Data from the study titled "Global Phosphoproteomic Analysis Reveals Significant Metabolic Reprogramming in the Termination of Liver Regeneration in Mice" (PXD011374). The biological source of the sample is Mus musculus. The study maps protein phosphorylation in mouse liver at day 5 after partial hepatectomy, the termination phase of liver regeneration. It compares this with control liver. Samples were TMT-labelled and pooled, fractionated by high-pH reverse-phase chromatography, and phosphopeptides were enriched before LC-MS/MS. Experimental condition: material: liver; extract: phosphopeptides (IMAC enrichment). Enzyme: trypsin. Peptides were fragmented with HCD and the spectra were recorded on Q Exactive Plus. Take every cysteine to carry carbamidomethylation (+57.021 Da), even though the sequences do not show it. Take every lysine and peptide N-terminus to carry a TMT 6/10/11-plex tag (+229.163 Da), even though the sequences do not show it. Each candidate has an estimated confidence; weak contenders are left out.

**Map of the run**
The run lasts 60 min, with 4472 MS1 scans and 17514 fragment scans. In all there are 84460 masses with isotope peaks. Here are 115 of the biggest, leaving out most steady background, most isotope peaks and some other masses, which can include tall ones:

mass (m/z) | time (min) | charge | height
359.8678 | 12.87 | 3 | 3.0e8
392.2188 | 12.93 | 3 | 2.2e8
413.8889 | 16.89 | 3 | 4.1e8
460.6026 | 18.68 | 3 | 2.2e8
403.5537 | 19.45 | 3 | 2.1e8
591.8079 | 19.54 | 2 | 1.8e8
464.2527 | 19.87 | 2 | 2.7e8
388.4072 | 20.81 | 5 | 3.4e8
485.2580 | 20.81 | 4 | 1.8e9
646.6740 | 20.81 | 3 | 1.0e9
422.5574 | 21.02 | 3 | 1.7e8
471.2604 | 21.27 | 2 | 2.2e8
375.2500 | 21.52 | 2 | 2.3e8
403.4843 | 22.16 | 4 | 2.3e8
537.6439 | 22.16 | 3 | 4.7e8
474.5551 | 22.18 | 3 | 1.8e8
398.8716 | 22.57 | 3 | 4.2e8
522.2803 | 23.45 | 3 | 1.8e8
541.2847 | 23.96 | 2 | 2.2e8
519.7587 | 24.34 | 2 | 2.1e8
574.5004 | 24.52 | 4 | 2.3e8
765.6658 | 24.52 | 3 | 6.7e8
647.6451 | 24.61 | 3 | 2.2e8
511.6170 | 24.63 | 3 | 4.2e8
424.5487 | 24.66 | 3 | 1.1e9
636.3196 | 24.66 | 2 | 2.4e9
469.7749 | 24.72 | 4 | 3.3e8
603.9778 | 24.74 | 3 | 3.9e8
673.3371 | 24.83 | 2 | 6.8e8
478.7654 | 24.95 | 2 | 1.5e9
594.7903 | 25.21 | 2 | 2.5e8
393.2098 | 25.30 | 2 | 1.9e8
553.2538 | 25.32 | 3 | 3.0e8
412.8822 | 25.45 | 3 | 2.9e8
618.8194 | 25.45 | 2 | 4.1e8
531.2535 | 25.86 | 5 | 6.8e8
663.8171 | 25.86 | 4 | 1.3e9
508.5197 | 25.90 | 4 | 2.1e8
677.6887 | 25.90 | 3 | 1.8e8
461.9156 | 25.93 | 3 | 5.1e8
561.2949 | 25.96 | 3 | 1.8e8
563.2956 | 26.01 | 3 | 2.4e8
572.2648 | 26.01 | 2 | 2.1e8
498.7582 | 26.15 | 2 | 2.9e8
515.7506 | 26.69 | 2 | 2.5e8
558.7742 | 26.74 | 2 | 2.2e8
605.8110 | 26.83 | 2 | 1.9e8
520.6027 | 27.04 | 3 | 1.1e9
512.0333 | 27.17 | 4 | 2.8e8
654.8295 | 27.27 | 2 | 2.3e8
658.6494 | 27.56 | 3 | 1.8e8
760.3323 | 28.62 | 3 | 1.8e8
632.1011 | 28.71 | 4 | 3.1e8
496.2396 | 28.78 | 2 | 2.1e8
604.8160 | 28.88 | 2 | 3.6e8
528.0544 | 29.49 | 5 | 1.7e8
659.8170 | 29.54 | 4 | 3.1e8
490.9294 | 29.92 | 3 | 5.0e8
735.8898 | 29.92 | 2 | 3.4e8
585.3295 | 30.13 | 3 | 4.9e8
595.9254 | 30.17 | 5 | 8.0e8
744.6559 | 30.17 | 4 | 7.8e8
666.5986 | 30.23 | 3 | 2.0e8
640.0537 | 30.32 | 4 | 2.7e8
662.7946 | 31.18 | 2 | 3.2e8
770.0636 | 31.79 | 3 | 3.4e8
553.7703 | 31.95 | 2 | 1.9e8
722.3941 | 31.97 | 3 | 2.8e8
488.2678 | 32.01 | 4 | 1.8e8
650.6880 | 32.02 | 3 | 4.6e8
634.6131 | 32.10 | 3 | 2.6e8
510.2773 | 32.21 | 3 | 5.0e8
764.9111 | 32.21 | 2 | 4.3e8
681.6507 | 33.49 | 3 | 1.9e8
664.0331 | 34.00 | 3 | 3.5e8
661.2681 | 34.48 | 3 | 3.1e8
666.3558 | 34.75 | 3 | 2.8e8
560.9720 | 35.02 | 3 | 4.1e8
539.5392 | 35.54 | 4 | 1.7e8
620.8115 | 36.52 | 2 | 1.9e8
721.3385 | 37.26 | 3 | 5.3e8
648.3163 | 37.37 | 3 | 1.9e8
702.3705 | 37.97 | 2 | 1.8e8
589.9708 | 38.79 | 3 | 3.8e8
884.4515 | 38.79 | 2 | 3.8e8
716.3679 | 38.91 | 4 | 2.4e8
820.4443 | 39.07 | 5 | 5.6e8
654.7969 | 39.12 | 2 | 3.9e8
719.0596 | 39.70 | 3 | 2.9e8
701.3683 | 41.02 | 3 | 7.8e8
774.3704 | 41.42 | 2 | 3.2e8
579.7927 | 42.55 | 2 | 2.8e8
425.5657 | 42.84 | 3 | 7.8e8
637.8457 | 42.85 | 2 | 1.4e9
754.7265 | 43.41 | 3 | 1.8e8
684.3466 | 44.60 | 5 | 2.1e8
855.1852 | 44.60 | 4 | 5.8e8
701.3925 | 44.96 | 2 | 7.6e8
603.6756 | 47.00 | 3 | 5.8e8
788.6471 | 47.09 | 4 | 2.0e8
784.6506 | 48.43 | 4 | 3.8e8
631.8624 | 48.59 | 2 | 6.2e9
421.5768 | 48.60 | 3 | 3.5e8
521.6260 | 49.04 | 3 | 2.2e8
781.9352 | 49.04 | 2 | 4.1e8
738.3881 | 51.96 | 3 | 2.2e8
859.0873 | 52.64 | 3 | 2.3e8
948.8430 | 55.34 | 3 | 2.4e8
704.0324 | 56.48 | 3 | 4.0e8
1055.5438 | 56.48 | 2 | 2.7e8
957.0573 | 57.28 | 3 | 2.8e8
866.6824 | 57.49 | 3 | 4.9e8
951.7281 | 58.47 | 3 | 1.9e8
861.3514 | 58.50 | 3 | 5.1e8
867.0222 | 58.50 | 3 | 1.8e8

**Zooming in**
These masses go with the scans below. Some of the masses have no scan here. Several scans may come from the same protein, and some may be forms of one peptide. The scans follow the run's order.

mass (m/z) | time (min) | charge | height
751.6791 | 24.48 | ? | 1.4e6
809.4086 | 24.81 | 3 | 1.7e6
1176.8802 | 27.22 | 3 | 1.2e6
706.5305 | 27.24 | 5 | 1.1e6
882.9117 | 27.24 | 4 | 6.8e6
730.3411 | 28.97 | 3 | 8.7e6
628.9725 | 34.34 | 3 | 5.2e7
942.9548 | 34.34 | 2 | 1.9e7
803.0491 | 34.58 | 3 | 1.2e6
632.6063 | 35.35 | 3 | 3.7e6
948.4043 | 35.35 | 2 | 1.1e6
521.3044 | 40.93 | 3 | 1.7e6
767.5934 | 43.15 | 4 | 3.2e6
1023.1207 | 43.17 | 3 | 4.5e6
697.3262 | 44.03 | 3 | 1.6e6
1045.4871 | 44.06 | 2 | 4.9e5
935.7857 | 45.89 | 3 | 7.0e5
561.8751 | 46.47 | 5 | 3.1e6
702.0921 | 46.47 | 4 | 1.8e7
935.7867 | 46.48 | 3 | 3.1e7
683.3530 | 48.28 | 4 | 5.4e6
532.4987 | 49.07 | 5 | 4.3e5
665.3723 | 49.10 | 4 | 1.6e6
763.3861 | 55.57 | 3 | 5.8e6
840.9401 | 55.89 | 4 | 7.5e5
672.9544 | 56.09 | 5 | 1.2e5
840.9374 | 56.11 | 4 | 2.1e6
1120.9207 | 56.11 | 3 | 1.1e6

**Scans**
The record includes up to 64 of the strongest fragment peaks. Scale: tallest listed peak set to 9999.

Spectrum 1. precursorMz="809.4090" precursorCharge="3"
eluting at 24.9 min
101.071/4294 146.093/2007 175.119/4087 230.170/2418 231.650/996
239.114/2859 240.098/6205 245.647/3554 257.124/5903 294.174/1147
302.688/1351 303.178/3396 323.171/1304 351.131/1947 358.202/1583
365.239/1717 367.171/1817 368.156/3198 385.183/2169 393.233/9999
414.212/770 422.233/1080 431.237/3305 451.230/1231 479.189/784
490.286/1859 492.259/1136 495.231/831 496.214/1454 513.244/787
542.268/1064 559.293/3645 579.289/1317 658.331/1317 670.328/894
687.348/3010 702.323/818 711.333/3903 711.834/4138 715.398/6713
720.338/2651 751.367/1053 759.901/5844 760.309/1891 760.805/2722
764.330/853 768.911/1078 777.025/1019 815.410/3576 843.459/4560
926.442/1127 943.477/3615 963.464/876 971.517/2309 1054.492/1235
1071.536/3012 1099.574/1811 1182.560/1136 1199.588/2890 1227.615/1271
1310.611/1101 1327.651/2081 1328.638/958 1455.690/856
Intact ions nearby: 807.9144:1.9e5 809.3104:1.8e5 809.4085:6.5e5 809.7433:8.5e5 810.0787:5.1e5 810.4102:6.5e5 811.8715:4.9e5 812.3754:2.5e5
Putative peptide: YPPQQQQQQQQQQQQQR
Assignment confidence: confident
Alternative assignments: none found
Protein: a variant or close relative of AT-rich interactive domain-containing protein 1A (Arid1a, A2BH40)
Peak assignments: immonium Q 101.071, y1 175.119, intact tag 230.170, int(QQ) 257.124, y2 303.178, int(PPQ) 323.171, a1 365.239, int(QQQ) 385.183, b1 393.233, y3-NH3 414.212, y3 431.237, int(PPQQ) 451.230, b2 490.286, int(QQQQ) 513.244, y4-NH3 542.268, y4 559.293, int(PPQQQ) 579.289, y5-NH3 670.328, y5 687.348, b4 715.398, y6 815.410, b5 843.459, y7-NH3 926.442, y7 943.477, b6 971.517, y8-NH3 1054.492, y8 1071.536, b7 1099.574, y9-NH3 1182.560, y9 1199.588, b8 1227.615, y10-NH3 1310.611, y10 1327.651, y11 1455.690

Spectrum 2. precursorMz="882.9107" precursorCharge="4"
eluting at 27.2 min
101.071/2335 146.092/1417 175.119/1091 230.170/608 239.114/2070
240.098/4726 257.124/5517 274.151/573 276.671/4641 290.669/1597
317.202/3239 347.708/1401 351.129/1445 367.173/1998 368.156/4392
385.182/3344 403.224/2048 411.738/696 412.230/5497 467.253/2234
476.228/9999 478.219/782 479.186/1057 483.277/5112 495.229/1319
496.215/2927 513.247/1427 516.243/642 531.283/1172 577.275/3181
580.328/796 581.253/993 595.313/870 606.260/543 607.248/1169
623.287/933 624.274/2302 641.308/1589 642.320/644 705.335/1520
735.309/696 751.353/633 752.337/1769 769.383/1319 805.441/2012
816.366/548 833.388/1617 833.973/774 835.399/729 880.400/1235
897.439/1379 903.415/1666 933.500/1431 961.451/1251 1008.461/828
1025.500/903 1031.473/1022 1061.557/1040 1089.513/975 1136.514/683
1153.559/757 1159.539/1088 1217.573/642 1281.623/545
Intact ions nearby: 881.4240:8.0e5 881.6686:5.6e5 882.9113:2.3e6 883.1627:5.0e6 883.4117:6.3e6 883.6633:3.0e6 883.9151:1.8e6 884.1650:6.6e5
Putative peptide: SPS[Phospho]PPQQQQQQQQQQQQQQQQQTPGM[Oxidation]R
Assignment confidence: confident
Alternative assignments: none found
Protein: Rho GTPase-activating protein 17 (Arhgap17, Q3UIA2)
Peak assignments: immonium Q 101.071, y1 175.119, intact tag 230.170, b1 317.202, int(QQQ) 385.182, y4-CH4SO 412.230, y4 476.228, b3-H3PO4 483.277, y5 577.275, b4-H3PO4 580.328, b3 581.253, y6 705.335, b6-H3PO4 805.441, y7-NH3 816.366, y7 833.388, b6 903.415, b7-H3PO4 933.500, y8 961.451, b7 1031.473, b8-H3PO4 1061.557, y9 1089.513, b8 1159.539, y10 1217.573, y11-CH4SO 1281.623

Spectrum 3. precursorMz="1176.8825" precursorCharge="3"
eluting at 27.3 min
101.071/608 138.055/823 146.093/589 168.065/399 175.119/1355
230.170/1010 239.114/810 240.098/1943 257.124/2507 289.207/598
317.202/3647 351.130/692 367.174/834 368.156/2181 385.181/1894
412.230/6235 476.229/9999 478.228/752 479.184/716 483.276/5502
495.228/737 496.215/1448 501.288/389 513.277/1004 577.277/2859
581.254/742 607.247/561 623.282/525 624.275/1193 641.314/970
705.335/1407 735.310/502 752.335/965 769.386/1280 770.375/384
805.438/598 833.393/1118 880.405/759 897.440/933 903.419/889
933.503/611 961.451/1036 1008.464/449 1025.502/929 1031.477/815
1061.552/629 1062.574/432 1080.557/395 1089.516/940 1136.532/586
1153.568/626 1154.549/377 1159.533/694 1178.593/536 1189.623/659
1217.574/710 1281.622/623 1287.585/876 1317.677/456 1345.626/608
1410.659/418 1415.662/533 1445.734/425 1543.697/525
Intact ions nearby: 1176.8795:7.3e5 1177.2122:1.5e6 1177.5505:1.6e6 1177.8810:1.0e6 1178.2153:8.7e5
Same neutral mass as scan 2, in a different charge state and at about the same time. Recurring here: scan 2's y1, y4, y5, y6, y7, y8, y9 and y10.
Putative peptide: SPS[Phospho]PPQQQQQQQQQQQQQQQQQTPGM[Oxidation]R
Assignment confidence: confident
Alternative assignments: none found
Protein: Rho GTPase-activating protein 17 (Arhgap17, Q3UIA2)
Peak assignments: immonium Q 101.071, y1 175.119, intact tag 230.170, int(QQ) 257.124, a1 289.207, b1 317.202, int(QQQ) 385.181, y4-CH4SO 412.230, y4 476.229, b3-H3PO4 483.276, y5-CH4SO 513.277, y5 577.277, b3 581.254, y6 705.335, b6-H3PO4 805.438, y7 833.393, b6 903.419, b7-H3PO4 933.503, y8 961.451, b7 1031.477, b8-H3PO4 1061.552, y9 1089.516, y10-CH4SO 1153.568, b8 1159.533, b9-H3PO4 1189.623, y10 1217.574, y11-CH4SO 1281.622, b9 1287.585, b10-H3PO4 1317.677, y11 1345.626, b10 1415.662, b11-H3PO4 1445.734, b11 1543.697

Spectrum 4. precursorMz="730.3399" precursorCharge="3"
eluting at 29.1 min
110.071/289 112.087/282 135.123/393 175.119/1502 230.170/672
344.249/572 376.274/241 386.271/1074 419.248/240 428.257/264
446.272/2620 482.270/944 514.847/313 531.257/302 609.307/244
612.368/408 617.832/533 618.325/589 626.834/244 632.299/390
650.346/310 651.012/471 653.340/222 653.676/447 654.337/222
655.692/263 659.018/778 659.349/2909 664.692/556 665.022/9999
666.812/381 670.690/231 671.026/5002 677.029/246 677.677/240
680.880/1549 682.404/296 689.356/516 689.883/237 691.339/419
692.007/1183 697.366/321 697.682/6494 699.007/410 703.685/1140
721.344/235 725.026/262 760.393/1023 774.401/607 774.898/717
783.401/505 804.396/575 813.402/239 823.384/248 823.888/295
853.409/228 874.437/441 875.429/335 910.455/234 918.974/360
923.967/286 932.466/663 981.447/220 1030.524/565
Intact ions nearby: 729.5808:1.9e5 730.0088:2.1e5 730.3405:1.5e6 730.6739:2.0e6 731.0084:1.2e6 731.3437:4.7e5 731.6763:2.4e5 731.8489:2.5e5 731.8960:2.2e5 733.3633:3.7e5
Putative peptide: RPES[Phospho]RGS[Phospho]GVNAAGDGTIR
Assignment confidence: confident
Alternative assignments: none found
Protein: Protein-glutamine gamma-glutamyltransferase K (Tgm1, A0A0R4J293)
Peak assignments: immonium R-NH3 112.087, y1 175.119, intact tag 230.170, b1 386.271, b5-H3PO4 2+ 419.248, y4-H2O 428.257, y4 446.272, b7-H3PO4 2+ 531.257, b9-H3PO4 2+ 609.307, b3 612.368, y6 618.325, y7 689.356, p-H3PO4 3+ 697.682, y8 760.393, b14-H3PO4 2+ 823.384, b14-H3PO4 2+ isotope 823.888, y9 874.437, y11 1030.524

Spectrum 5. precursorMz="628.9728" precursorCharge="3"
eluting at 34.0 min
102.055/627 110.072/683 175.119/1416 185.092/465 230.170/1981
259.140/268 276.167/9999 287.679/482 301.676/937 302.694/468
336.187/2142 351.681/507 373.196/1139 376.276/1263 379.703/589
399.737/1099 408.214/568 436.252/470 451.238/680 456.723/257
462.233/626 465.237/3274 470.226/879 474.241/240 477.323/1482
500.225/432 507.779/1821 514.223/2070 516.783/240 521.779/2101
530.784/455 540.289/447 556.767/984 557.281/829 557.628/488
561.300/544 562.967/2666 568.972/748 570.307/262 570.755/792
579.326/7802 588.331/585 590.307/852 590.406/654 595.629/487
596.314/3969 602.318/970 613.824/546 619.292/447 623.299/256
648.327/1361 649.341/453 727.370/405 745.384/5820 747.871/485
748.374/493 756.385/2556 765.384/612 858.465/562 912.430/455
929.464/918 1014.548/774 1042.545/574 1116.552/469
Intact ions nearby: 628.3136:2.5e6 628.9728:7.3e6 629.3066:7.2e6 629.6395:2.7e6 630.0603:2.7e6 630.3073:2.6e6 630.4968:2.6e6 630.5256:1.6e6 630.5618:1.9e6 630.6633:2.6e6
Putative peptide: RSES[Phospho]SGNLPSVADTR
Assignment confidence: fairly confident
Alternative assignments: none found
Protein: A-kinase anchor protein 1, mitochondrial (Akap1, O08715)
Peak assignments: immonium E 102.055, y1 175.119, int(PS) 185.092, intact tag 230.170, y2-NH3 259.140, y2 276.167, b3 2+ 301.676, b4-H3PO4 2+ 336.187, y7 2+ 373.196, b5-H3PO4 2+ 379.703, b6-H3PO4 2+ 408.214, y4 462.233, b7-H3PO4 2+ 465.237, int(PSVAD) 470.226, b7 2+ 514.223, b8-H3PO4 2+ 521.779, y5 561.300, b9-H3PO4 2+ 570.307, p-H3PO4 3+ 596.314, b10-H3PO4 2+ 613.824, b9 2+ 619.292, p-NH3 3+ 623.299, y6 648.327, y7-H2O 727.370, y7 745.384, b12 2+ 747.871, b12 2+ isotope 748.374, b13-H3PO4 2+ 756.385, y8 858.465, b7-H3PO4 929.464, b8-H3PO4 1042.545, y11 1116.552

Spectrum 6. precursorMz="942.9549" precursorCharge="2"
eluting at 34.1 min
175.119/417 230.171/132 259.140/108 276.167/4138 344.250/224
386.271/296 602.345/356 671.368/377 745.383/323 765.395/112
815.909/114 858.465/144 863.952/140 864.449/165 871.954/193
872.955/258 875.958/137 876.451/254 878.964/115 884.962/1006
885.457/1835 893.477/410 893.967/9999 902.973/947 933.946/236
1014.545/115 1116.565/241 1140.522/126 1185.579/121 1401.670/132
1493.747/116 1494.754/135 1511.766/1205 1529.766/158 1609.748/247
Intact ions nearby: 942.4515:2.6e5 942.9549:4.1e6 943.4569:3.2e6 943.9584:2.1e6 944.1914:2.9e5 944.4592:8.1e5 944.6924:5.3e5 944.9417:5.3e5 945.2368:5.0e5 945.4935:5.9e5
The same neutral mass as scan 5, at another charge and at about the same time. The peaks in common include scan 5's y1, y2, y7, y8 and y11.
Putative peptide: RSES[Phospho]SGNLPSVADTR
Assignment confidence: fairly confident
Alternative assignments: none found
Protein: A-kinase anchor protein 1, mitochondrial (Akap1, O08715)
Peak assignments: y1 175.119, intact tag 230.171, y2-NH3 259.140, y2 276.167, b1 386.271, b3 602.345, b4-H3PO4 671.368, y7 745.383, y8 858.465, p-H3PO4 2+ 893.967, p-H2O 2+ 933.946, y11 1116.565, b8 1140.522, y12-H3PO4 1185.579, y14-H3PO4 1401.670, b13-H3PO4 1511.766, b13 1609.748

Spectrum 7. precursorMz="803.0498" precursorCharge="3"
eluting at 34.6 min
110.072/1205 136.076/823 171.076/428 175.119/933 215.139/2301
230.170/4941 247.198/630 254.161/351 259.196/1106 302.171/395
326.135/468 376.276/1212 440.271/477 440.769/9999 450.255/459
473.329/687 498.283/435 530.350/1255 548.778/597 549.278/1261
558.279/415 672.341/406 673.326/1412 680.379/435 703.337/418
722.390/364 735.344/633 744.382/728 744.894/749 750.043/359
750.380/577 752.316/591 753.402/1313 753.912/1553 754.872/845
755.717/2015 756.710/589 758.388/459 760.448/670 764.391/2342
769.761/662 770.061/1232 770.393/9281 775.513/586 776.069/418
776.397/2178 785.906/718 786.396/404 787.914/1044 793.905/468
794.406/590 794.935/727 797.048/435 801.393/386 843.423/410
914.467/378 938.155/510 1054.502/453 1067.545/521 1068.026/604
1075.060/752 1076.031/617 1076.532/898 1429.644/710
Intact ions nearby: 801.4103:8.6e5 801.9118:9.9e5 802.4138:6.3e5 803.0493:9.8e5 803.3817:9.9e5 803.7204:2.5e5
Putative peptide: GYTS[Phospho]DSEVYTDHGRPGK
Assignment confidence: tentative
Alternative assignments: GYT[Phospho]SDSEVYTDHGRPGK, doubtful
Positional isomers that this scan does not fully resolve.
Protein: Golgi-specific brefeldin A-resistance guanine nucleotide exchange factor 1 (Gbf1, Q6DFZ1)
Peak assignments, assuming the first: immonium H 110.072, immonium Y 136.076, intact tag 230.170, int(RP) 254.161, a1 259.196, y1 376.276, y6 2+ 440.769, b2 450.255, y7 2+ 498.283, y3 530.350, b5-H3PO4 735.344, p-H3PO4 3+ 770.393, y12 2+ 787.914, p-H2O 3+ 797.048, b11-H3PO4 1429.644

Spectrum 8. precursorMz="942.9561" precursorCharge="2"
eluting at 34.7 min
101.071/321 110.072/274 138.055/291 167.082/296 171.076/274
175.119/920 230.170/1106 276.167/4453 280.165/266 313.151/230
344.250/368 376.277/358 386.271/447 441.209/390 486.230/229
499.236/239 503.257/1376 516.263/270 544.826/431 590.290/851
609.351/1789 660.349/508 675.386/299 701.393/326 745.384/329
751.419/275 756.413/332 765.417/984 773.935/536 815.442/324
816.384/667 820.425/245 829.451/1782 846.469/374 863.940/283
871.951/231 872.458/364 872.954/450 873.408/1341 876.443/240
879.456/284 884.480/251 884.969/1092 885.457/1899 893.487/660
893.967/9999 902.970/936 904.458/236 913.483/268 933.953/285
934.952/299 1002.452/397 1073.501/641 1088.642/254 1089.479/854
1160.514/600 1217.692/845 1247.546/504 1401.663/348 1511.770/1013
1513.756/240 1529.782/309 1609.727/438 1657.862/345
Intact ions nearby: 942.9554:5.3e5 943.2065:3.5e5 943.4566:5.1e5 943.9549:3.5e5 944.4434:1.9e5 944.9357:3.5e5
Putative peptide: RSES[Phospho]SGNLPSVADTR
Assignment confidence: doubtful
Alternative assignments: RSESS[Phospho]GNLPSVADTR, doubtful; RS[Phospho]ESSGNLPSVADTR, doubtful
Positional isomers that this scan does not fully resolve.
Protein: A-kinase anchor protein 1, mitochondrial (Akap1, O08715)
Peak assignments, assuming the first: y1 175.119, intact tag 230.170, y2 276.167, b1 386.271, y7 745.384, p-H3PO4 2+ 893.967, p-H2O 2+ 933.953, y14-H3PO4 1401.663, b13-H3PO4 1511.770

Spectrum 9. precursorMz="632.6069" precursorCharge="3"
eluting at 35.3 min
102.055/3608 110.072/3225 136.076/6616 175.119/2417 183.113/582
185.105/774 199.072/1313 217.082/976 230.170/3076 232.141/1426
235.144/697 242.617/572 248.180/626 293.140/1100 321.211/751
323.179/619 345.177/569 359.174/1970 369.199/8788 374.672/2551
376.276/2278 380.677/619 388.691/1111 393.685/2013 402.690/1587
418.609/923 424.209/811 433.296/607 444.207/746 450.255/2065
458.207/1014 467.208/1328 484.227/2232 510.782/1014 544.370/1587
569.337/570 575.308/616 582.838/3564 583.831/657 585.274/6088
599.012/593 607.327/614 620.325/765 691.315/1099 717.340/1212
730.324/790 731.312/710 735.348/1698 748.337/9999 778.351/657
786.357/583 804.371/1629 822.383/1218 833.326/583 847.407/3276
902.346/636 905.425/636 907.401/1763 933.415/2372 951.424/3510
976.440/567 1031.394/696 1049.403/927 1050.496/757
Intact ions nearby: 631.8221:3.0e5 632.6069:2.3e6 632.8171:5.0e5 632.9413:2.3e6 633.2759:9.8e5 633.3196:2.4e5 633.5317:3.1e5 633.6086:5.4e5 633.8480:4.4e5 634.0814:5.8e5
Putative peptide: GYTS[Phospho]DSEVYTDHGR
Assignment confidence: leaning
Alternative assignments: GYT[Phospho]SDSEVYTDHGR, doubtful
Positional isomers that this scan does not fully resolve.
Protein: Golgi-specific brefeldin A-resistance guanine nucleotide exchange factor 1 (Gbf1, Q6DFZ1)
Peak assignments, assuming the first: immonium E 102.055, immonium H 110.072, immonium Y 136.076, y1 175.119, y3 2+ 185.105, int(SE-H2O) 199.072, int(SE) 217.082, intact tag 230.170, y2 232.141, y4 2+ 242.617, y5 2+ 293.140, y3 369.199, y6 2+ 374.672, y7 2+ 424.209, b2 450.255, y4 484.227, y5 585.274, b4-H3PO4 620.325, y6-H2O 730.324, y6-NH3 731.312, b5-H3PO4 735.348, y6 748.337, b6-H3PO4 822.383, b5 833.326, y7 847.407, b6-H2O 902.346, b7-H3PO4 951.424, y8 976.440, b7-H2O 1031.394, b7 1049.403, b8-H3PO4 1050.496

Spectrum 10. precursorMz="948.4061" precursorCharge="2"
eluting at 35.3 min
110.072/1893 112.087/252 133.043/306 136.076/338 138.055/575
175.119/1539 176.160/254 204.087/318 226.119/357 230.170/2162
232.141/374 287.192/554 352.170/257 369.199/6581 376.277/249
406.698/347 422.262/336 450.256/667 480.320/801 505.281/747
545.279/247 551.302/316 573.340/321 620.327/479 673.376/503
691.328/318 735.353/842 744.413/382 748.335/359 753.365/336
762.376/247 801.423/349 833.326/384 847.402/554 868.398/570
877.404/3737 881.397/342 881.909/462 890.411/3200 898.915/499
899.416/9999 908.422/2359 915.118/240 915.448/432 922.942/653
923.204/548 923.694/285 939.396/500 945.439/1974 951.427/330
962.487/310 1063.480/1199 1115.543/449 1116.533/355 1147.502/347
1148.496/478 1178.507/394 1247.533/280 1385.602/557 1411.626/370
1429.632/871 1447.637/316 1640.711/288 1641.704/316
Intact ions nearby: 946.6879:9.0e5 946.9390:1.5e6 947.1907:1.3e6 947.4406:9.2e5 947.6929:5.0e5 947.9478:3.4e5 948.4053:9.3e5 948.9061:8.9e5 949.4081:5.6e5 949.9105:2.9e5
Putative peptide: GYTS[Phospho]DSEVYTDHGR
Assignment confidence: confident
Alternative assignments: none found
Protein: Golgi-specific brefeldin A-resistance guanine nucleotide exchange factor 1 (Gbf1, Q6DFZ1)
Peak assignments: immonium H 110.072, immonium R-NH3 112.087, immonium Y 136.076, y1 175.119, intact tag 230.170, y2 232.141, b1 287.192, y3-NH3 352.170, y3 369.199, a2 422.262, b2 450.256, b3 551.302, b4-H3PO4 620.327, b5-H3PO4 735.353, y6 748.335, b5 833.326, y7 847.402, p-H3PO4 2+ 899.416, p-H2O 2+ 939.396, b7-H3PO4 951.427, y9 1063.480, y10 1178.507, y11-H3PO4 1247.533, b11-H3PO4 1429.632

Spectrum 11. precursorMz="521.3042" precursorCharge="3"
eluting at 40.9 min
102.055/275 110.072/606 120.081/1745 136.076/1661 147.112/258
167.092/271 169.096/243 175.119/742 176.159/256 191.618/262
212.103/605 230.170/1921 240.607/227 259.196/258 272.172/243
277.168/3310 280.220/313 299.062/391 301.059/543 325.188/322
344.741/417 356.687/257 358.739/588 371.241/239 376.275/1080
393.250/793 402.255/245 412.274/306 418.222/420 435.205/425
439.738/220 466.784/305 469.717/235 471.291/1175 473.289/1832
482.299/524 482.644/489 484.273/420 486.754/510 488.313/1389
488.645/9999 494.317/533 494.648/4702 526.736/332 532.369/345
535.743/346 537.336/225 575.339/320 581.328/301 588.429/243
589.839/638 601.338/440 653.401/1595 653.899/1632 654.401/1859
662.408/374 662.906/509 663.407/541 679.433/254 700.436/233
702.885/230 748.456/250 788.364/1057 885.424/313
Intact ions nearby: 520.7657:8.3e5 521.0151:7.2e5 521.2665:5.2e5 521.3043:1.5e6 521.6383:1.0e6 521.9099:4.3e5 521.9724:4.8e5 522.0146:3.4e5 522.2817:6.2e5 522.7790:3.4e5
Putative peptide: KES[Phospho]FGVK
Assignment confidence: fairly confident
Alternative assignments: none found
Protein: Rho GTPase-activating protein 17 (Arhgap17, Q3UIA2)
Peak assignments: immonium E 102.055, immonium F 120.081, intact tag 230.170, b2 2+ 358.739, y1 376.275, b3-H3PO4 2+ 393.250, b4-H3PO4 2+ 466.784, p-H3PO4 3+ 488.645, y3 532.369, y4-NH3 662.408, y4 679.433, y5-H3PO4 748.456

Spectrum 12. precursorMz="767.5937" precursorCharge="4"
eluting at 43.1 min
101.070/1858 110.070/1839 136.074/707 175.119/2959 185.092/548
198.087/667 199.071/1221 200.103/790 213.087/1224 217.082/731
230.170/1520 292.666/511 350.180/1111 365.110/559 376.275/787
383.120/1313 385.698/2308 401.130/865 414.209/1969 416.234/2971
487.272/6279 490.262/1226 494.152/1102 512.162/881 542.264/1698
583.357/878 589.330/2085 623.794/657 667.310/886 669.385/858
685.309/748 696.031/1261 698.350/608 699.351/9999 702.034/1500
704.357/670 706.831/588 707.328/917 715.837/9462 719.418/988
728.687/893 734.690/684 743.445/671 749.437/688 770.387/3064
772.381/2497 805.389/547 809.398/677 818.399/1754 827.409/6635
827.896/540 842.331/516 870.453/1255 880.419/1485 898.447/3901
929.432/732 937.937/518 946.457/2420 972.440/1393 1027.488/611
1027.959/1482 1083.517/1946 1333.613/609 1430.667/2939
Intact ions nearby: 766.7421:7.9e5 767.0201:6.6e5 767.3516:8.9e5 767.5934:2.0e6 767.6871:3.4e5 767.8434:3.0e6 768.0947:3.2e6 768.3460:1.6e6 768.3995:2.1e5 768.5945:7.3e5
Putative peptide: ADAPDAGAQS[Phospho]DSELPSYHQNDVSLDR
Assignment confidence: fairly confident
Alternative assignments: none found
Protein: Golgi-specific brefeldin A-resistance guanine nucleotide exchange factor 1 (Gbf1, Q6DFZ1)
Peak assignments: immonium Q 101.070, immonium H 110.070, immonium Y 136.074, y1 175.119, int(PS) 185.092, int(SE-H2O) 199.071, int(AQ) 200.103, int(PD) 213.087, int(SE) 217.082, intact tag 230.170, b2 416.234, b3 487.272, y4 490.262, y9 2+ 542.264, y5 589.330, y10 2+ 623.794, y11 2+ 667.310, b5 699.351, y6 704.357, y12-H2O 2+ 706.831, y12-NH3 2+ 707.328, y12 2+ 715.837, b6 770.387, y13 2+ 772.381, b7-H2O 809.398, y7 818.399, b7 827.409, y14-H2O 2+ 827.896, a8 870.453, y15 2+ 880.419, b8 898.447, y8-NH3 929.432, y16 2+ 937.937, y8 946.457, y17-H3PO4 2+ 972.440, y9 1083.517, y11 1333.613, y12 1430.667

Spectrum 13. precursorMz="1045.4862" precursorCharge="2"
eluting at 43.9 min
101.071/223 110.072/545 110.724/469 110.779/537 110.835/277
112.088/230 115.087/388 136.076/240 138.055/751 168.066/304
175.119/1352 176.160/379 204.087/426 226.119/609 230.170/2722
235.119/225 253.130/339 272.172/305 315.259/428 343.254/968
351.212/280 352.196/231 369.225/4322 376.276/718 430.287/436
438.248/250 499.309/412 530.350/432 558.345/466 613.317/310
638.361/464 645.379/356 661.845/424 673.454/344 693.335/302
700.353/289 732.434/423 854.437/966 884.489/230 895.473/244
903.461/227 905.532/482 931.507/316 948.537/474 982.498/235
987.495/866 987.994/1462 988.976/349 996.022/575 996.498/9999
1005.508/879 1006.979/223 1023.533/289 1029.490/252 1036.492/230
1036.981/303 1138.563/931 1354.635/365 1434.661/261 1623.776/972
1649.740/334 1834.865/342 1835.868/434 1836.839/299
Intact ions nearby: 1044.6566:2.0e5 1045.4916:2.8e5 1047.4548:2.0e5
Putative peptide: LSQSSYQDSESLS[Phospho]PPR
Assignment confidence: confident
Alternative assignments: none found
Protein: Lamina-associated polypeptide 2, isoforms alpha/zeta (Tmpo, Q61033)
Peak assignments: immonium Q 101.071, immonium R-NH3 112.088, immonium Y 136.076, y1 175.119, intact tag 230.170, y2 272.172, a1 315.259, b1 343.254, y3-H2O 351.212, y3-NH3 352.196, y3 369.225, b2 430.287, y4-H3PO4 438.248, a3 530.350, b3 558.345, y6-H3PO4 638.361, b4 645.379, y8-H3PO4 854.437, b6 895.473, p-H3PO4 2+ 996.498, b7 1023.533, p-NH3 2+ 1036.981, b8 1138.563, b10 1354.635, y13-H3PO4 1434.661, b13-H3PO4 1623.776, y15-H3PO4 1649.740

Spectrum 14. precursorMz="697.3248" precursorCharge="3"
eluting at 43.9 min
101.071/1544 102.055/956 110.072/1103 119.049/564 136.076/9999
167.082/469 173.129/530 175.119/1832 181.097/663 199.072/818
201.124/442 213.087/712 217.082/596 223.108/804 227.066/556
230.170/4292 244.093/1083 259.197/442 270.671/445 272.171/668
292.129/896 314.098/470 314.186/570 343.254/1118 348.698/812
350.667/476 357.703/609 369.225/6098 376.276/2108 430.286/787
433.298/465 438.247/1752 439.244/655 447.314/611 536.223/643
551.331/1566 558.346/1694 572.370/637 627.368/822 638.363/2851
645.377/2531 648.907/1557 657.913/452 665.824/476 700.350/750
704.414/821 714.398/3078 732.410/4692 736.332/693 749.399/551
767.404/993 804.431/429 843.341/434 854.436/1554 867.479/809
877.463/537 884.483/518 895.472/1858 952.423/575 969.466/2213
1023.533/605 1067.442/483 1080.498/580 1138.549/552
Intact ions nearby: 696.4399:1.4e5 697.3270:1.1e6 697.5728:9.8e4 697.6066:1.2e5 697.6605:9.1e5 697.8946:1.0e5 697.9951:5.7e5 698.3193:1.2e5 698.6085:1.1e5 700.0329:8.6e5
Same neutral mass as scan 13, at another charge and at about the same time. Shared peaks include that scan's b3, b4, b6, b7, b8, y1, y2 and y3.
Putative peptide: LSQSSYQDSESLS[Phospho]PPR
Assignment confidence: confident
Alternative assignments: none found
Protein: Lamina-associated polypeptide 2, isoforms alpha/zeta (Tmpo, Q61033)
Peak assignments: immonium Q 101.071, immonium E 102.055, immonium Y 136.076, int(SL-CO) 173.129, y1 175.119, int(SE-H2O) 199.072, int(SL) 201.124, int(SE) 217.082, intact tag 230.170, int(QD) 244.093, y2 272.171, int(YQ) 292.129, b1 343.254, y3 369.225, b2 430.286, y4-H3PO4 438.247, y4 536.223, y5-H3PO4 551.331, b3 558.346, b4-H2O 627.368, y6-H3PO4 638.363, b4 645.377, a5 704.414, b5-H2O 714.398, b5 732.410, y7-H3PO4 767.404, y8-H3PO4 854.436, a6 867.479, b6-H2O 877.463, b6 895.472, y9-H3PO4 969.466, b7 1023.533, y9 1067.442, b8 1138.549

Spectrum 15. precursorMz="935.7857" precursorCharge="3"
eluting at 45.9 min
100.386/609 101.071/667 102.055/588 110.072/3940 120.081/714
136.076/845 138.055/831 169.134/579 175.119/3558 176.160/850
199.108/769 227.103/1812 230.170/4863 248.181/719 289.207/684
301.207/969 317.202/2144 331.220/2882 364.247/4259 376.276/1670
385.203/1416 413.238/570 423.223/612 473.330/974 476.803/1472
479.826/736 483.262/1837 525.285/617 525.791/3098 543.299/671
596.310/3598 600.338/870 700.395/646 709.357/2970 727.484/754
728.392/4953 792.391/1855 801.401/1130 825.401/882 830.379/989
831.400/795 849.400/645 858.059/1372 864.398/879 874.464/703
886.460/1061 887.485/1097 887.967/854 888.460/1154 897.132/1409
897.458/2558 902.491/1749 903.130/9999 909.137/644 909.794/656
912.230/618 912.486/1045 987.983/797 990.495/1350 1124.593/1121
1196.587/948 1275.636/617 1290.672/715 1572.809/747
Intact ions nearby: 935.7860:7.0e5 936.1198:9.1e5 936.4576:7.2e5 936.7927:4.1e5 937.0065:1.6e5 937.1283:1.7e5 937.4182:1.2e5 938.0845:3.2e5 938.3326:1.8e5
Putative peptide: SPWQPPTTPS[Phospho]PEPEPVPEPDRR
Assignment confidence: fairly confident
Alternative assignments: none found
Protein: Protein-glutamine gamma-glutamyltransferase K (Tgm1, A0A0R4J293)
Peak assignments: immonium Q 101.071, immonium E 102.055, y1 175.119, int(PT) 199.108, int(PE) 227.103, intact tag 230.170, a1 289.207, b1 317.202, y2 331.220, y6 2+ 385.203, int(PEPV) 423.223, y8 2+ 483.262, y4-H2O 525.285, y4 543.299, y10 2+ 596.310, b3 600.338, a4 700.395, y12 2+ 709.357, b4 728.392, y14-H3PO4 2+ 792.391, p-H3PO4 3+ 903.130, y18-H3PO4 2+ 990.495, b8 1124.593, b10-H3PO4 1290.672

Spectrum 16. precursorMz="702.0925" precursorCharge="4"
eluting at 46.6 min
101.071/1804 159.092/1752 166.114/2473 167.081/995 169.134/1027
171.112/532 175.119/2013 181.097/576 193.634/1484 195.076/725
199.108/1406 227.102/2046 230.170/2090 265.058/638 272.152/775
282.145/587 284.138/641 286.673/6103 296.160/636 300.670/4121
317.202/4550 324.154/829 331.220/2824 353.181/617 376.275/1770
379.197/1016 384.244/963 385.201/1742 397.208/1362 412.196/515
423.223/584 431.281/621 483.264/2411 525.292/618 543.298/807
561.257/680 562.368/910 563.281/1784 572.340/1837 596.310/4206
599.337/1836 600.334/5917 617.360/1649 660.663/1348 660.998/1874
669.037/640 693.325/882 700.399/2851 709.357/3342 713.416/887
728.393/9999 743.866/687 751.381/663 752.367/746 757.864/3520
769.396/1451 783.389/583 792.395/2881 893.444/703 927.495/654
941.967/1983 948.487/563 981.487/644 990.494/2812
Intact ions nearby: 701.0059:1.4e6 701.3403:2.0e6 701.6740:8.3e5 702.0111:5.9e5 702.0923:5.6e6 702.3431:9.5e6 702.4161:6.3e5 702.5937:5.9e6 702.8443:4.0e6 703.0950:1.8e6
The same neutral mass as scan 15, at another charge. Shared peaks include scan 15's b4, y1, y2, y4, y6 2+, y8 2+, y10 2+ and y12 2+.
Putative peptide: SPWQPPTTPS[Phospho]PEPEPVPEPDRR
Assignment confidence: confident
Alternative assignments: none found
Protein: Protein-glutamine gamma-glutamyltransferase K (Tgm1, A0A0R4J293)
Peak assignments: immonium Q 101.071, immonium W 159.092, y2 2+ 166.114, int(PT-CO) 171.112, y1 175.119, int(PT-H2O) 181.097, int(PT) 199.108, int(PE) 227.102, intact tag 230.170, int(PS[Phospho]) 265.058, y4 2+ 272.152, int(PW) 284.138, int(PPT) 296.160, b1 317.202, int(PEP) 324.154, y2 331.220, y6 2+ 385.201, int(PPTT) 397.208, int(PWQ) 412.196, int(PEPV) 423.223, y8 2+ 483.264, y4-H2O 525.292, y4 543.298, y14 3+ 561.257, a3 572.340, y10 2+ 596.310, b3 600.334, y18 3+ 693.325, a4 700.399, y12 2+ 709.357, b4 728.393, y13-H3PO4 2+ 743.866, y6-H2O 751.381, y6-NH3 752.367, y6 769.396, y14-H3PO4 2+ 792.395, y16-H3PO4 2+ 893.444, y17-H3PO4 2+ 941.967, y8-NH3 948.487, y18-H3PO4 2+ 990.494

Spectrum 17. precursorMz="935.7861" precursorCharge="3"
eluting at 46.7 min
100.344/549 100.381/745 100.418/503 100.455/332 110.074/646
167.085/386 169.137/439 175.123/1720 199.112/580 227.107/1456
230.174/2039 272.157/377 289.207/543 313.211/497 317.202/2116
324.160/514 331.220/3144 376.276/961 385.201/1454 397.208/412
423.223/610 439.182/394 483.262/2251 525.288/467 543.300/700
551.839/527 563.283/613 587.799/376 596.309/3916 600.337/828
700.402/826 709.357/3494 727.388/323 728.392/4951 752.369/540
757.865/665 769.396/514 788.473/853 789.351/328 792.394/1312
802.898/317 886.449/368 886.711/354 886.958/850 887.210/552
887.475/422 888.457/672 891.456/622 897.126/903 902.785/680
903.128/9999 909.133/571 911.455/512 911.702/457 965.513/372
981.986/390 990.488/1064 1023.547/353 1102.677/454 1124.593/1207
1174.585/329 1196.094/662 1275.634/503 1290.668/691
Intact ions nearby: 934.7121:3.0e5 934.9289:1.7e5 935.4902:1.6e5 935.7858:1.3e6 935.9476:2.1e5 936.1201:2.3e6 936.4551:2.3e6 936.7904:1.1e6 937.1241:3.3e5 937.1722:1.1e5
The same precursor as scan 15. Shared peaks include scan 15's b4, b8, y2, y4, y6 2+, y8 2+, y10 2+ and y12 2+.
Putative peptide: SPWQPPTTPS[Phospho]PEPEPVPEPDRR
Assignment confidence: confident
Alternative assignments: none found
Protein: Protein-glutamine gamma-glutamyltransferase K (Tgm1, A0A0R4J293)
Peak assignments: y4 2+ 272.157, a1 289.207, y2-H2O 313.211, b1 317.202, y2 331.220, y6 2+ 385.201, int(PPTT) 397.208, int(PEPV) 423.223, int(PEPD) 439.182, y8 2+ 483.262, y4-H2O 525.288, y4 543.300, y10-NH3 2+ 587.799, y10 2+ 596.309, b3 600.337, a4 700.402, y12 2+ 709.357, b4 728.392, y6-NH3 752.369, y6 769.396, y14-H3PO4 2+ 792.394, p-H3PO4 3+ 903.128, y8 965.513, y18-H3PO4 2+ 990.488, b7 1023.547, b8 1124.593, y10-NH3 1174.585, y21-H3PO4 2+ 1196.094, b10-H3PO4 1290.668

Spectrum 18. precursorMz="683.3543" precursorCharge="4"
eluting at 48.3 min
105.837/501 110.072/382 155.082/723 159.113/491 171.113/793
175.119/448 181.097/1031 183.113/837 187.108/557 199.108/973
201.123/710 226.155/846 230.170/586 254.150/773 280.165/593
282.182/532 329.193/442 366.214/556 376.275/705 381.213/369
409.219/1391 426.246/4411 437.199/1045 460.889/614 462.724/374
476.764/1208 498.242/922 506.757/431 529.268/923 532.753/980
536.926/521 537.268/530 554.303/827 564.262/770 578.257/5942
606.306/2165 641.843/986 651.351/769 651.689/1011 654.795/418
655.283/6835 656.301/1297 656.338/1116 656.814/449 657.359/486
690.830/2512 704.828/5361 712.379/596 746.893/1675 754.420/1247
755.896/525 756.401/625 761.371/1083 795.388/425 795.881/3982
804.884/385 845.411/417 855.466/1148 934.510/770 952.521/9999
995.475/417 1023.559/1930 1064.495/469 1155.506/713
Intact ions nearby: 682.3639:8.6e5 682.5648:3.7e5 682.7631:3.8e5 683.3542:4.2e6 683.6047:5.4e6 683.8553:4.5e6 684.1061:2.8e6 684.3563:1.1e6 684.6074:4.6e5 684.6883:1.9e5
Putative peptide: RLS[Phospho]EEACPGVLSVAPTVTQPPGR
Assignment confidence: confident
Alternative assignments: none found
Protein: A-kinase anchor protein 1, mitochondrial (Akap1, O08715)
Peak assignments: int(PG) 155.082, int(SV-CO) 159.113, int(VA) 171.113, y1 175.119, int(PT-H2O) 181.097, int(LS-H2O) 183.113, int(SV) 187.108, int(PT) 199.108, int(LS) 201.123, intact tag 230.170, int(PGV) 254.150, y3 329.193, y4-NH3 409.219, y4 426.246, b5 2+ 462.724, y9 2+ 476.764, b6 2+ 498.242, b7-H3PO4 2+ 529.268, y5 554.303, b7 2+ 578.257, b9-H3PO4 2+ 606.306, b10 2+ 704.828, b11-H3PO4 2+ 712.379, y7 754.420, b12-H3PO4 2+ 755.896, b12-H3PO4 2+ isotope 756.401, b11 2+ 761.371, b4 795.388, b12-H2O 2+ 795.881, b12 2+ 804.884, b13-H2O 2+ 845.411, y8 855.466, y9-H2O 934.510, y9 952.521, b6 995.475, y10 1023.559, b7 1155.506

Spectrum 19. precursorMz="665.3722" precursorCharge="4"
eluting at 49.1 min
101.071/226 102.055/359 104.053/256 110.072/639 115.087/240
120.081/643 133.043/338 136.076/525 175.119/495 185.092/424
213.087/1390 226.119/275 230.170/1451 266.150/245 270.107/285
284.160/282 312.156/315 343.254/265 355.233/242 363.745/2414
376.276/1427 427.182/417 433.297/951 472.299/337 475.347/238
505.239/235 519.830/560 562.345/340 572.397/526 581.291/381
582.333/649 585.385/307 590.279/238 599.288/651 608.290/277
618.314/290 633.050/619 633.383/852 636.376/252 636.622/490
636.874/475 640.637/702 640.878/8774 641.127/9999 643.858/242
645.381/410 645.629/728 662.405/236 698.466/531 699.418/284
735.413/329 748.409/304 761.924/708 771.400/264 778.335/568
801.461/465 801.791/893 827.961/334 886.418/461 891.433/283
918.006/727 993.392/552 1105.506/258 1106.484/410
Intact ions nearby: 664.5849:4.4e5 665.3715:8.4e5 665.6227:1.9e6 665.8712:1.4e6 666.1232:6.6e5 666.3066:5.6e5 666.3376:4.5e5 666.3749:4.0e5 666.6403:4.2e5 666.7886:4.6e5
Putative peptide: IELLPSRPYVPCPT[Phospho]PPRK
Assignment confidence: confident
Alternative assignments: none found
Protein: AT-rich interactive domain-containing protein 1A (Arid1a, A2BH40)
Peak assignments: immonium E 102.055, immonium C(cam) 133.043, immonium Y 136.076, intact tag 230.170, b1 343.254, y4-NH3 2+ 355.233, y4 2+ 363.745, y1 376.276, b2 472.299, b7 2+ 519.830, y8-H3PO4 2+ 582.333, b3 585.385, p-H3PO4 4+ 640.878, p-H3PO4 4+ isotope 641.127, b4 698.466, b10 2+ 699.418, y11-H3PO4 2+ 761.924, b12 2+ 827.961, b14-H3PO4 2+ 918.006

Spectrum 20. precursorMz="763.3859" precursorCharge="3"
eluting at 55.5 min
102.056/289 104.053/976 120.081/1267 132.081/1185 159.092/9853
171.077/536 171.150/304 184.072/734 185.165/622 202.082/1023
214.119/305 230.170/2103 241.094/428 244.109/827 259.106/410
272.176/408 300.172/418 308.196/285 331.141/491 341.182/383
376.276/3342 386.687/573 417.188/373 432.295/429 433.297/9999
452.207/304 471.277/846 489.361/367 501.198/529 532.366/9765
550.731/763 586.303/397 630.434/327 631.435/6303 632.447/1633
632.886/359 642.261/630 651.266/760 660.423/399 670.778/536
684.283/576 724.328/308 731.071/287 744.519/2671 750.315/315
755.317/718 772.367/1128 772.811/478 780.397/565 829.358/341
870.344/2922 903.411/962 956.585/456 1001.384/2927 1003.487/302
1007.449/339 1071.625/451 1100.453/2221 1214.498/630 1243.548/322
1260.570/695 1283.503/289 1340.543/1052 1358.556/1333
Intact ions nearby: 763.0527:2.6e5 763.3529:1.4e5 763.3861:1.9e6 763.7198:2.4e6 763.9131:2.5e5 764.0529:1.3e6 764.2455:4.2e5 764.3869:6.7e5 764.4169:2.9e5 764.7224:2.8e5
Putative peptide: S[Phospho]ATDADMVNSGWLVVGK
Assignment confidence: leaning
Alternative assignments: SAT[Phospho]DADMVNSGWLVVGK, doubtful
Positional isomers that this scan does not fully resolve.
Protein: Golgi-specific brefeldin A-resistance guanine nucleotide exchange factor 1 (Gbf1, Q6DFZ1)
Peak assignments, assuming the first: immonium M 104.053, immonium W 159.092, int(NS-H2O) 184.072, int(NS) 202.082, int(VN) 214.119, intact tag 230.170, int(NSG-H2O) 241.094, int(GW) 244.109, int(NSG) 259.106, int(WL-CO) 272.176, int(WL) 300.172, int(SGW) 331.141, y1 376.276, y2 433.297, b3-H3PO4 471.277, y3 532.366, b4-H3PO4 586.303, y4 631.435, b4 684.283, y5 744.519, b5 755.317, b6-H3PO4 772.367, b6 870.344, b7-H3PO4 903.411, b7 1001.384, b8 1100.453, b9 1214.498, b11-H3PO4 1260.570, b11-H2O 1340.543, b11 1358.556

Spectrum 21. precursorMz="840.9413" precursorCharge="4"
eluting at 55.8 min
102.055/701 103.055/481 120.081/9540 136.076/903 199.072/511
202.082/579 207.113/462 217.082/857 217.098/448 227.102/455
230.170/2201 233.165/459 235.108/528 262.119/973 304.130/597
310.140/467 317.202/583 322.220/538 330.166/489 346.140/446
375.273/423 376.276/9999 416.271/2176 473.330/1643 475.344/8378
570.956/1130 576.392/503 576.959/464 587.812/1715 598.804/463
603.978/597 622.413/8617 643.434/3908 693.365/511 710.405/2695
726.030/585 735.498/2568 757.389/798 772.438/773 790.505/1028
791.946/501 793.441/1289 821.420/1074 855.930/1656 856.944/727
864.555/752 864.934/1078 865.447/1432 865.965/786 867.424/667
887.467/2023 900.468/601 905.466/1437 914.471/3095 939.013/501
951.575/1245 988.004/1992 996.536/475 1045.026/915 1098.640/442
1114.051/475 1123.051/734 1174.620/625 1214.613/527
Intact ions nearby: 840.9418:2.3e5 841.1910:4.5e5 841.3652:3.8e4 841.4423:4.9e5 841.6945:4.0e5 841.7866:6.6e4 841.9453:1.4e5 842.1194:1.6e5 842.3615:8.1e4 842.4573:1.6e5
Putative peptide: SVPNT[Phospho]PLRPNQQSVFNSSFSELFVK
Assignment confidence: confident
Alternative assignments: none found
Protein: Thyroid hormone receptor interactor 11 (Trip11, B2RY51)
Peak assignments: immonium E 102.055, immonium F 120.081, int(SE-H2O) 199.072, int(NS) 202.082, int(SF-CO) 207.113, int(SE) 217.082, int(SF-H2O) 217.098, intact tag 230.170, int(SF) 235.108, int(FN) 262.119, b1 317.202, int(SEL) 330.166, y1 376.276, b2 416.271, y2 475.344, b8 2+ 587.812, y3 622.413, b10 2+ 693.365, b5-H3PO4 710.405, y4 735.498, b11 2+ 757.389, b12-H3PO4 2+ 772.438, b12 2+ 821.420, b13-H2O 2+ 855.930, b13 2+ 864.934, b14-H2O 2+ 905.466, b14 2+ 914.471, b15-H3PO4 2+ 939.013, y6 951.575, b15 2+ 988.004, b16 2+ 1045.026, y7 1098.640, b18-H2O 2+ 1123.051, b8 1174.620

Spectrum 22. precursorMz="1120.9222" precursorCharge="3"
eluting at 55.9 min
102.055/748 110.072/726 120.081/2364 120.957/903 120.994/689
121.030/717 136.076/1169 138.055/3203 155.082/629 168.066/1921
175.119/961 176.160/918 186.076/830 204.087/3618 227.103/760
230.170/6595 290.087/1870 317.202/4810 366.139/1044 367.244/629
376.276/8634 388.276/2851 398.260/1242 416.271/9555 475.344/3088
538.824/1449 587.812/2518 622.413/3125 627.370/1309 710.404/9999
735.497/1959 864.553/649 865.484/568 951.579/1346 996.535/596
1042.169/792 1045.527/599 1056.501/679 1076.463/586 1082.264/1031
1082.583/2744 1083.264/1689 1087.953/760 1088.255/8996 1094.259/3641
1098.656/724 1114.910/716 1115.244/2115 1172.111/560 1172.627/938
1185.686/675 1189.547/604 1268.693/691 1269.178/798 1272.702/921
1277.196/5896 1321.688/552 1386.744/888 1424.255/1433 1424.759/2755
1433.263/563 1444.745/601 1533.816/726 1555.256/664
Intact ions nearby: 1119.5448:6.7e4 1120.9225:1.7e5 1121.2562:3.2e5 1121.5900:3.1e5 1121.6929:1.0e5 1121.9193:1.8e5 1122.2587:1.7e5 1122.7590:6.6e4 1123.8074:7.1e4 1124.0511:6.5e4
Same neutral mass as scan 21, at another charge and at about the same time. Recurring here: that scan's b1, b2, b8 2+, y1, y2, y3, y4 and y6.
Putative peptide: SVPNT[Phospho]PLRPNQQSVFNSSFSELFVK
Assignment confidence: confident
Alternative assignments: none found
Protein: Thyroid hormone receptor interactor 11 (Trip11, B2RY51)
Peak assignments: immonium E 102.055, immonium F 120.081, intact tag 230.170, b1 317.202, int(PLR) 367.244, y1 376.276, a2 388.276, b2-H2O 398.260, b2 416.271, y2 475.344, b8-H3PO4 2+ 538.824, b8 2+ 587.812, y3 622.413, b4 627.370, b5-H3PO4 710.404, y4 735.497, b14-H3PO4 2+ 865.484, y6 951.579, p-H3PO4 3+ 1088.255, p-H2O 3+ 1114.910, p-NH3 3+ 1115.244, y18 2+ 1172.111, y8 1185.686, y9 1272.702, y20 2+ 1277.196, y10 1386.744, y23-H3PO4 2+ 1424.255, y23-H3PO4 2+ isotope 1424.759, y11 1533.816

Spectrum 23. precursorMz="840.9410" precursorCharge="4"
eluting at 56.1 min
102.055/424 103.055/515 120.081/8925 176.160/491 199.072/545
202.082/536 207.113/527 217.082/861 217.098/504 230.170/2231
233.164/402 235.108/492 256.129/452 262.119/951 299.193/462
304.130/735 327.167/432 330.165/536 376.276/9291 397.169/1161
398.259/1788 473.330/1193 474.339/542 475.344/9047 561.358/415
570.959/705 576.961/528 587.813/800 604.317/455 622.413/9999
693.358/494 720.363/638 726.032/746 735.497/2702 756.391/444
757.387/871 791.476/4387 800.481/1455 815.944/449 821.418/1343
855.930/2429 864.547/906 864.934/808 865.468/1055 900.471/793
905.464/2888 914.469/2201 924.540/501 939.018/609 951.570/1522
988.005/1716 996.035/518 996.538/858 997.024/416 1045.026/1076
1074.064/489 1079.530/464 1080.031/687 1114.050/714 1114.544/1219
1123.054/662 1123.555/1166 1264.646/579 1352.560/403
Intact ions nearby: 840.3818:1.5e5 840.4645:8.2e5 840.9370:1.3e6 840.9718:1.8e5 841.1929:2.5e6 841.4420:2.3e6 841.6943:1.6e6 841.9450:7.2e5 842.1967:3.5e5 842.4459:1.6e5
The same precursor as scan 21 and at about the same time. A modification may sit on another residue here, which would move the fragments between the two sites. The peaks in common include scan 21's b14 2+, b15 2+, b16 2+, y1, y2, y3, y4 and y6.
Putative peptide: S[Phospho]VPNTPLRPNQQSVFNSSFSELFVK
Assignment confidence: fairly confident
Alternative assignments: none found
Protein: Thyroid hormone receptor interactor 11 (Trip11, B2RY51)
Peak assignments: immonium E 102.055, immonium F 120.081, int(SE-H2O) 199.072, int(NS) 202.082, int(SF-CO) 207.113, int(SE) 217.082, int(SF-H2O) 217.098, intact tag 230.170, int(SF) 235.108, int(FN) 262.119, int(SEL) 330.165, y1 376.276, b1 397.169, b2-H3PO4 398.259, y2 475.344, b8 2+ 587.813, y3 622.413, b10 2+ 693.358, y4 735.497, b11 2+ 757.387, b13-H3PO4 2+ 815.944, b12 2+ 821.418, b13-H2O 2+ 855.930, y5 864.547, b13 2+ 864.934, b14-H2O 2+ 905.464, b14 2+ 914.469, b15-H3PO4 2+ 939.018, y6 951.570, b15 2+ 988.005, b16-H3PO4 2+ 996.035, b16-H3PO4 2+ isotope 996.538, b16 2+ 1045.026, b17-H2O 2+ 1079.530, b17-NH3 2+ 1080.031, b18-H2O 2+ 1123.054, b18-H2O 2+ isotope 1123.555, b21-H3PO4 2+ 1264.646

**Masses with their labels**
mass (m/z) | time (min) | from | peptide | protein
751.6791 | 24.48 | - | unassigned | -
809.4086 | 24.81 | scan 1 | YPPQQQQQQQQQQQQQR | a variant or close relative of Arid1a
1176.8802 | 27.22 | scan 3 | SPS[Phospho]PPQQQQQQQQQQQQQQQQQTPGM[Oxidation]R | Arhgap17
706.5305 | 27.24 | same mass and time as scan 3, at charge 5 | SPS[Phospho]PPQQQQQQQQQQQQQQQQQTPGM[Oxidation]R | Arhgap17
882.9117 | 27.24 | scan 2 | SPS[Phospho]PPQQQQQQQQQQQQQQQQQTPGM[Oxidation]R | Arhgap17
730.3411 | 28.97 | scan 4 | RPES[Phospho]RGS[Phospho]GVNAAGDGTIR | Tgm1
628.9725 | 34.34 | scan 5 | RSES[Phospho]SGNLPSVADTR | Akap1
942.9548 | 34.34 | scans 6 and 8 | RSES[Phospho]SGNLPSVADTR | Akap1
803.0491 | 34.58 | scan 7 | GYTS[Phospho]DSEVYTDHGRPGK (site uncertain) | Gbf1
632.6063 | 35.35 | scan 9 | GYTS[Phospho]DSEVYTDHGR (site uncertain) | Gbf1
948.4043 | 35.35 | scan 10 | GYTS[Phospho]DSEVYTDHGR | Gbf1
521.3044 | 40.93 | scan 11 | KES[Phospho]FGVK | Arhgap17
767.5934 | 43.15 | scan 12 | ADAPDAGAQS[Phospho]DSELPSYHQNDVSLDR | Gbf1
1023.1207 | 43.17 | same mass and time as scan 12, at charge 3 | ADAPDAGAQS[Phospho]DSELPSYHQNDVSLDR | Gbf1
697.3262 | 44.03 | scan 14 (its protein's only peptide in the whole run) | LSQSSYQDSESLS[Phospho]PPR | Tmpo (rests on one peptide)
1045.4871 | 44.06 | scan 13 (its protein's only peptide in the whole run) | LSQSSYQDSESLS[Phospho]PPR | Tmpo (rests on one peptide)
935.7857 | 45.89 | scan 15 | SPWQPPTTPS[Phospho]PEPEPVPEPDRR | Tgm1
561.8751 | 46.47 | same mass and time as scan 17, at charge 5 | SPWQPPTTPS[Phospho]PEPEPVPEPDRR | Tgm1
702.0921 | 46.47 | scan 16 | SPWQPPTTPS[Phospho]PEPEPVPEPDRR | Tgm1
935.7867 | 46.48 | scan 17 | SPWQPPTTPS[Phospho]PEPEPVPEPDRR | Tgm1
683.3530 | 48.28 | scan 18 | RLS[Phospho]EEACPGVLSVAPTVTQPPGR | Akap1
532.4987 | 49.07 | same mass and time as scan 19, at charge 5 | IELLPSRPYVPCPT[Phospho]PPRK | Arid1a
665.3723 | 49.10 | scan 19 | IELLPSRPYVPCPT[Phospho]PPRK | Arid1a
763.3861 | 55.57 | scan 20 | S[Phospho]ATDADMVNSGWLVVGK (site uncertain) | Gbf1
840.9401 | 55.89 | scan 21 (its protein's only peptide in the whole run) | SVPNT[Phospho]PLRPNQQSVFNSSFSELFVK | Trip11 (rests on one peptide)
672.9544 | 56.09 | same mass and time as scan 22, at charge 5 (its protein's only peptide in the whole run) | SVPNT[Phospho]PLRPNQQSVFNSSFSELFVK | Trip11 (rests on one peptide)
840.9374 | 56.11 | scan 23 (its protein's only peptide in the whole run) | S[Phospho]VPNTPLRPNQQSVFNSSFSELFVK | Trip11 (rests on one peptide)
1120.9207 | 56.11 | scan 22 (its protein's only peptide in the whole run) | SVPNT[Phospho]PLRPNQQSVFNSSFSELFVK | Trip11 (rests on one peptide)

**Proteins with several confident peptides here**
- Scans 1 and 19: 2 peptides of AT-rich interactive domain-containing protein 1A (Arid1a, A2BH40) or of its close relatives.
- Scans 2, 3 and 11: 2 peptides of Rho GTPase-activating protein 17 (Arhgap17, Q3UIA2). These scans cover residues 495-501 and 669-695 of its 846 residues.
- Scans 4, 15, 16 and 17: 2 peptides of Protein-glutamine gamma-glutamyltransferase K (Tgm1, A0A0R4J293). These scans cover residues 14-35 and 88-105 of its 815 residues.
- Scans 5, 6, 8 and 18: 2 peptides of A-kinase anchor protein 1, mitochondrial (Akap1, O08715). These scans cover residues 53-75 and 100-114 of its 857 residues.
- Scans 7, 9, 10, 12 and 20: 4 peptides of Golgi-specific brefeldin A-resistance guanine nucleotide exchange factor 1 (Gbf1, Q6DFZ1). These scans cover residues 1289-1331 and 1335-1351 of its 1861 residues.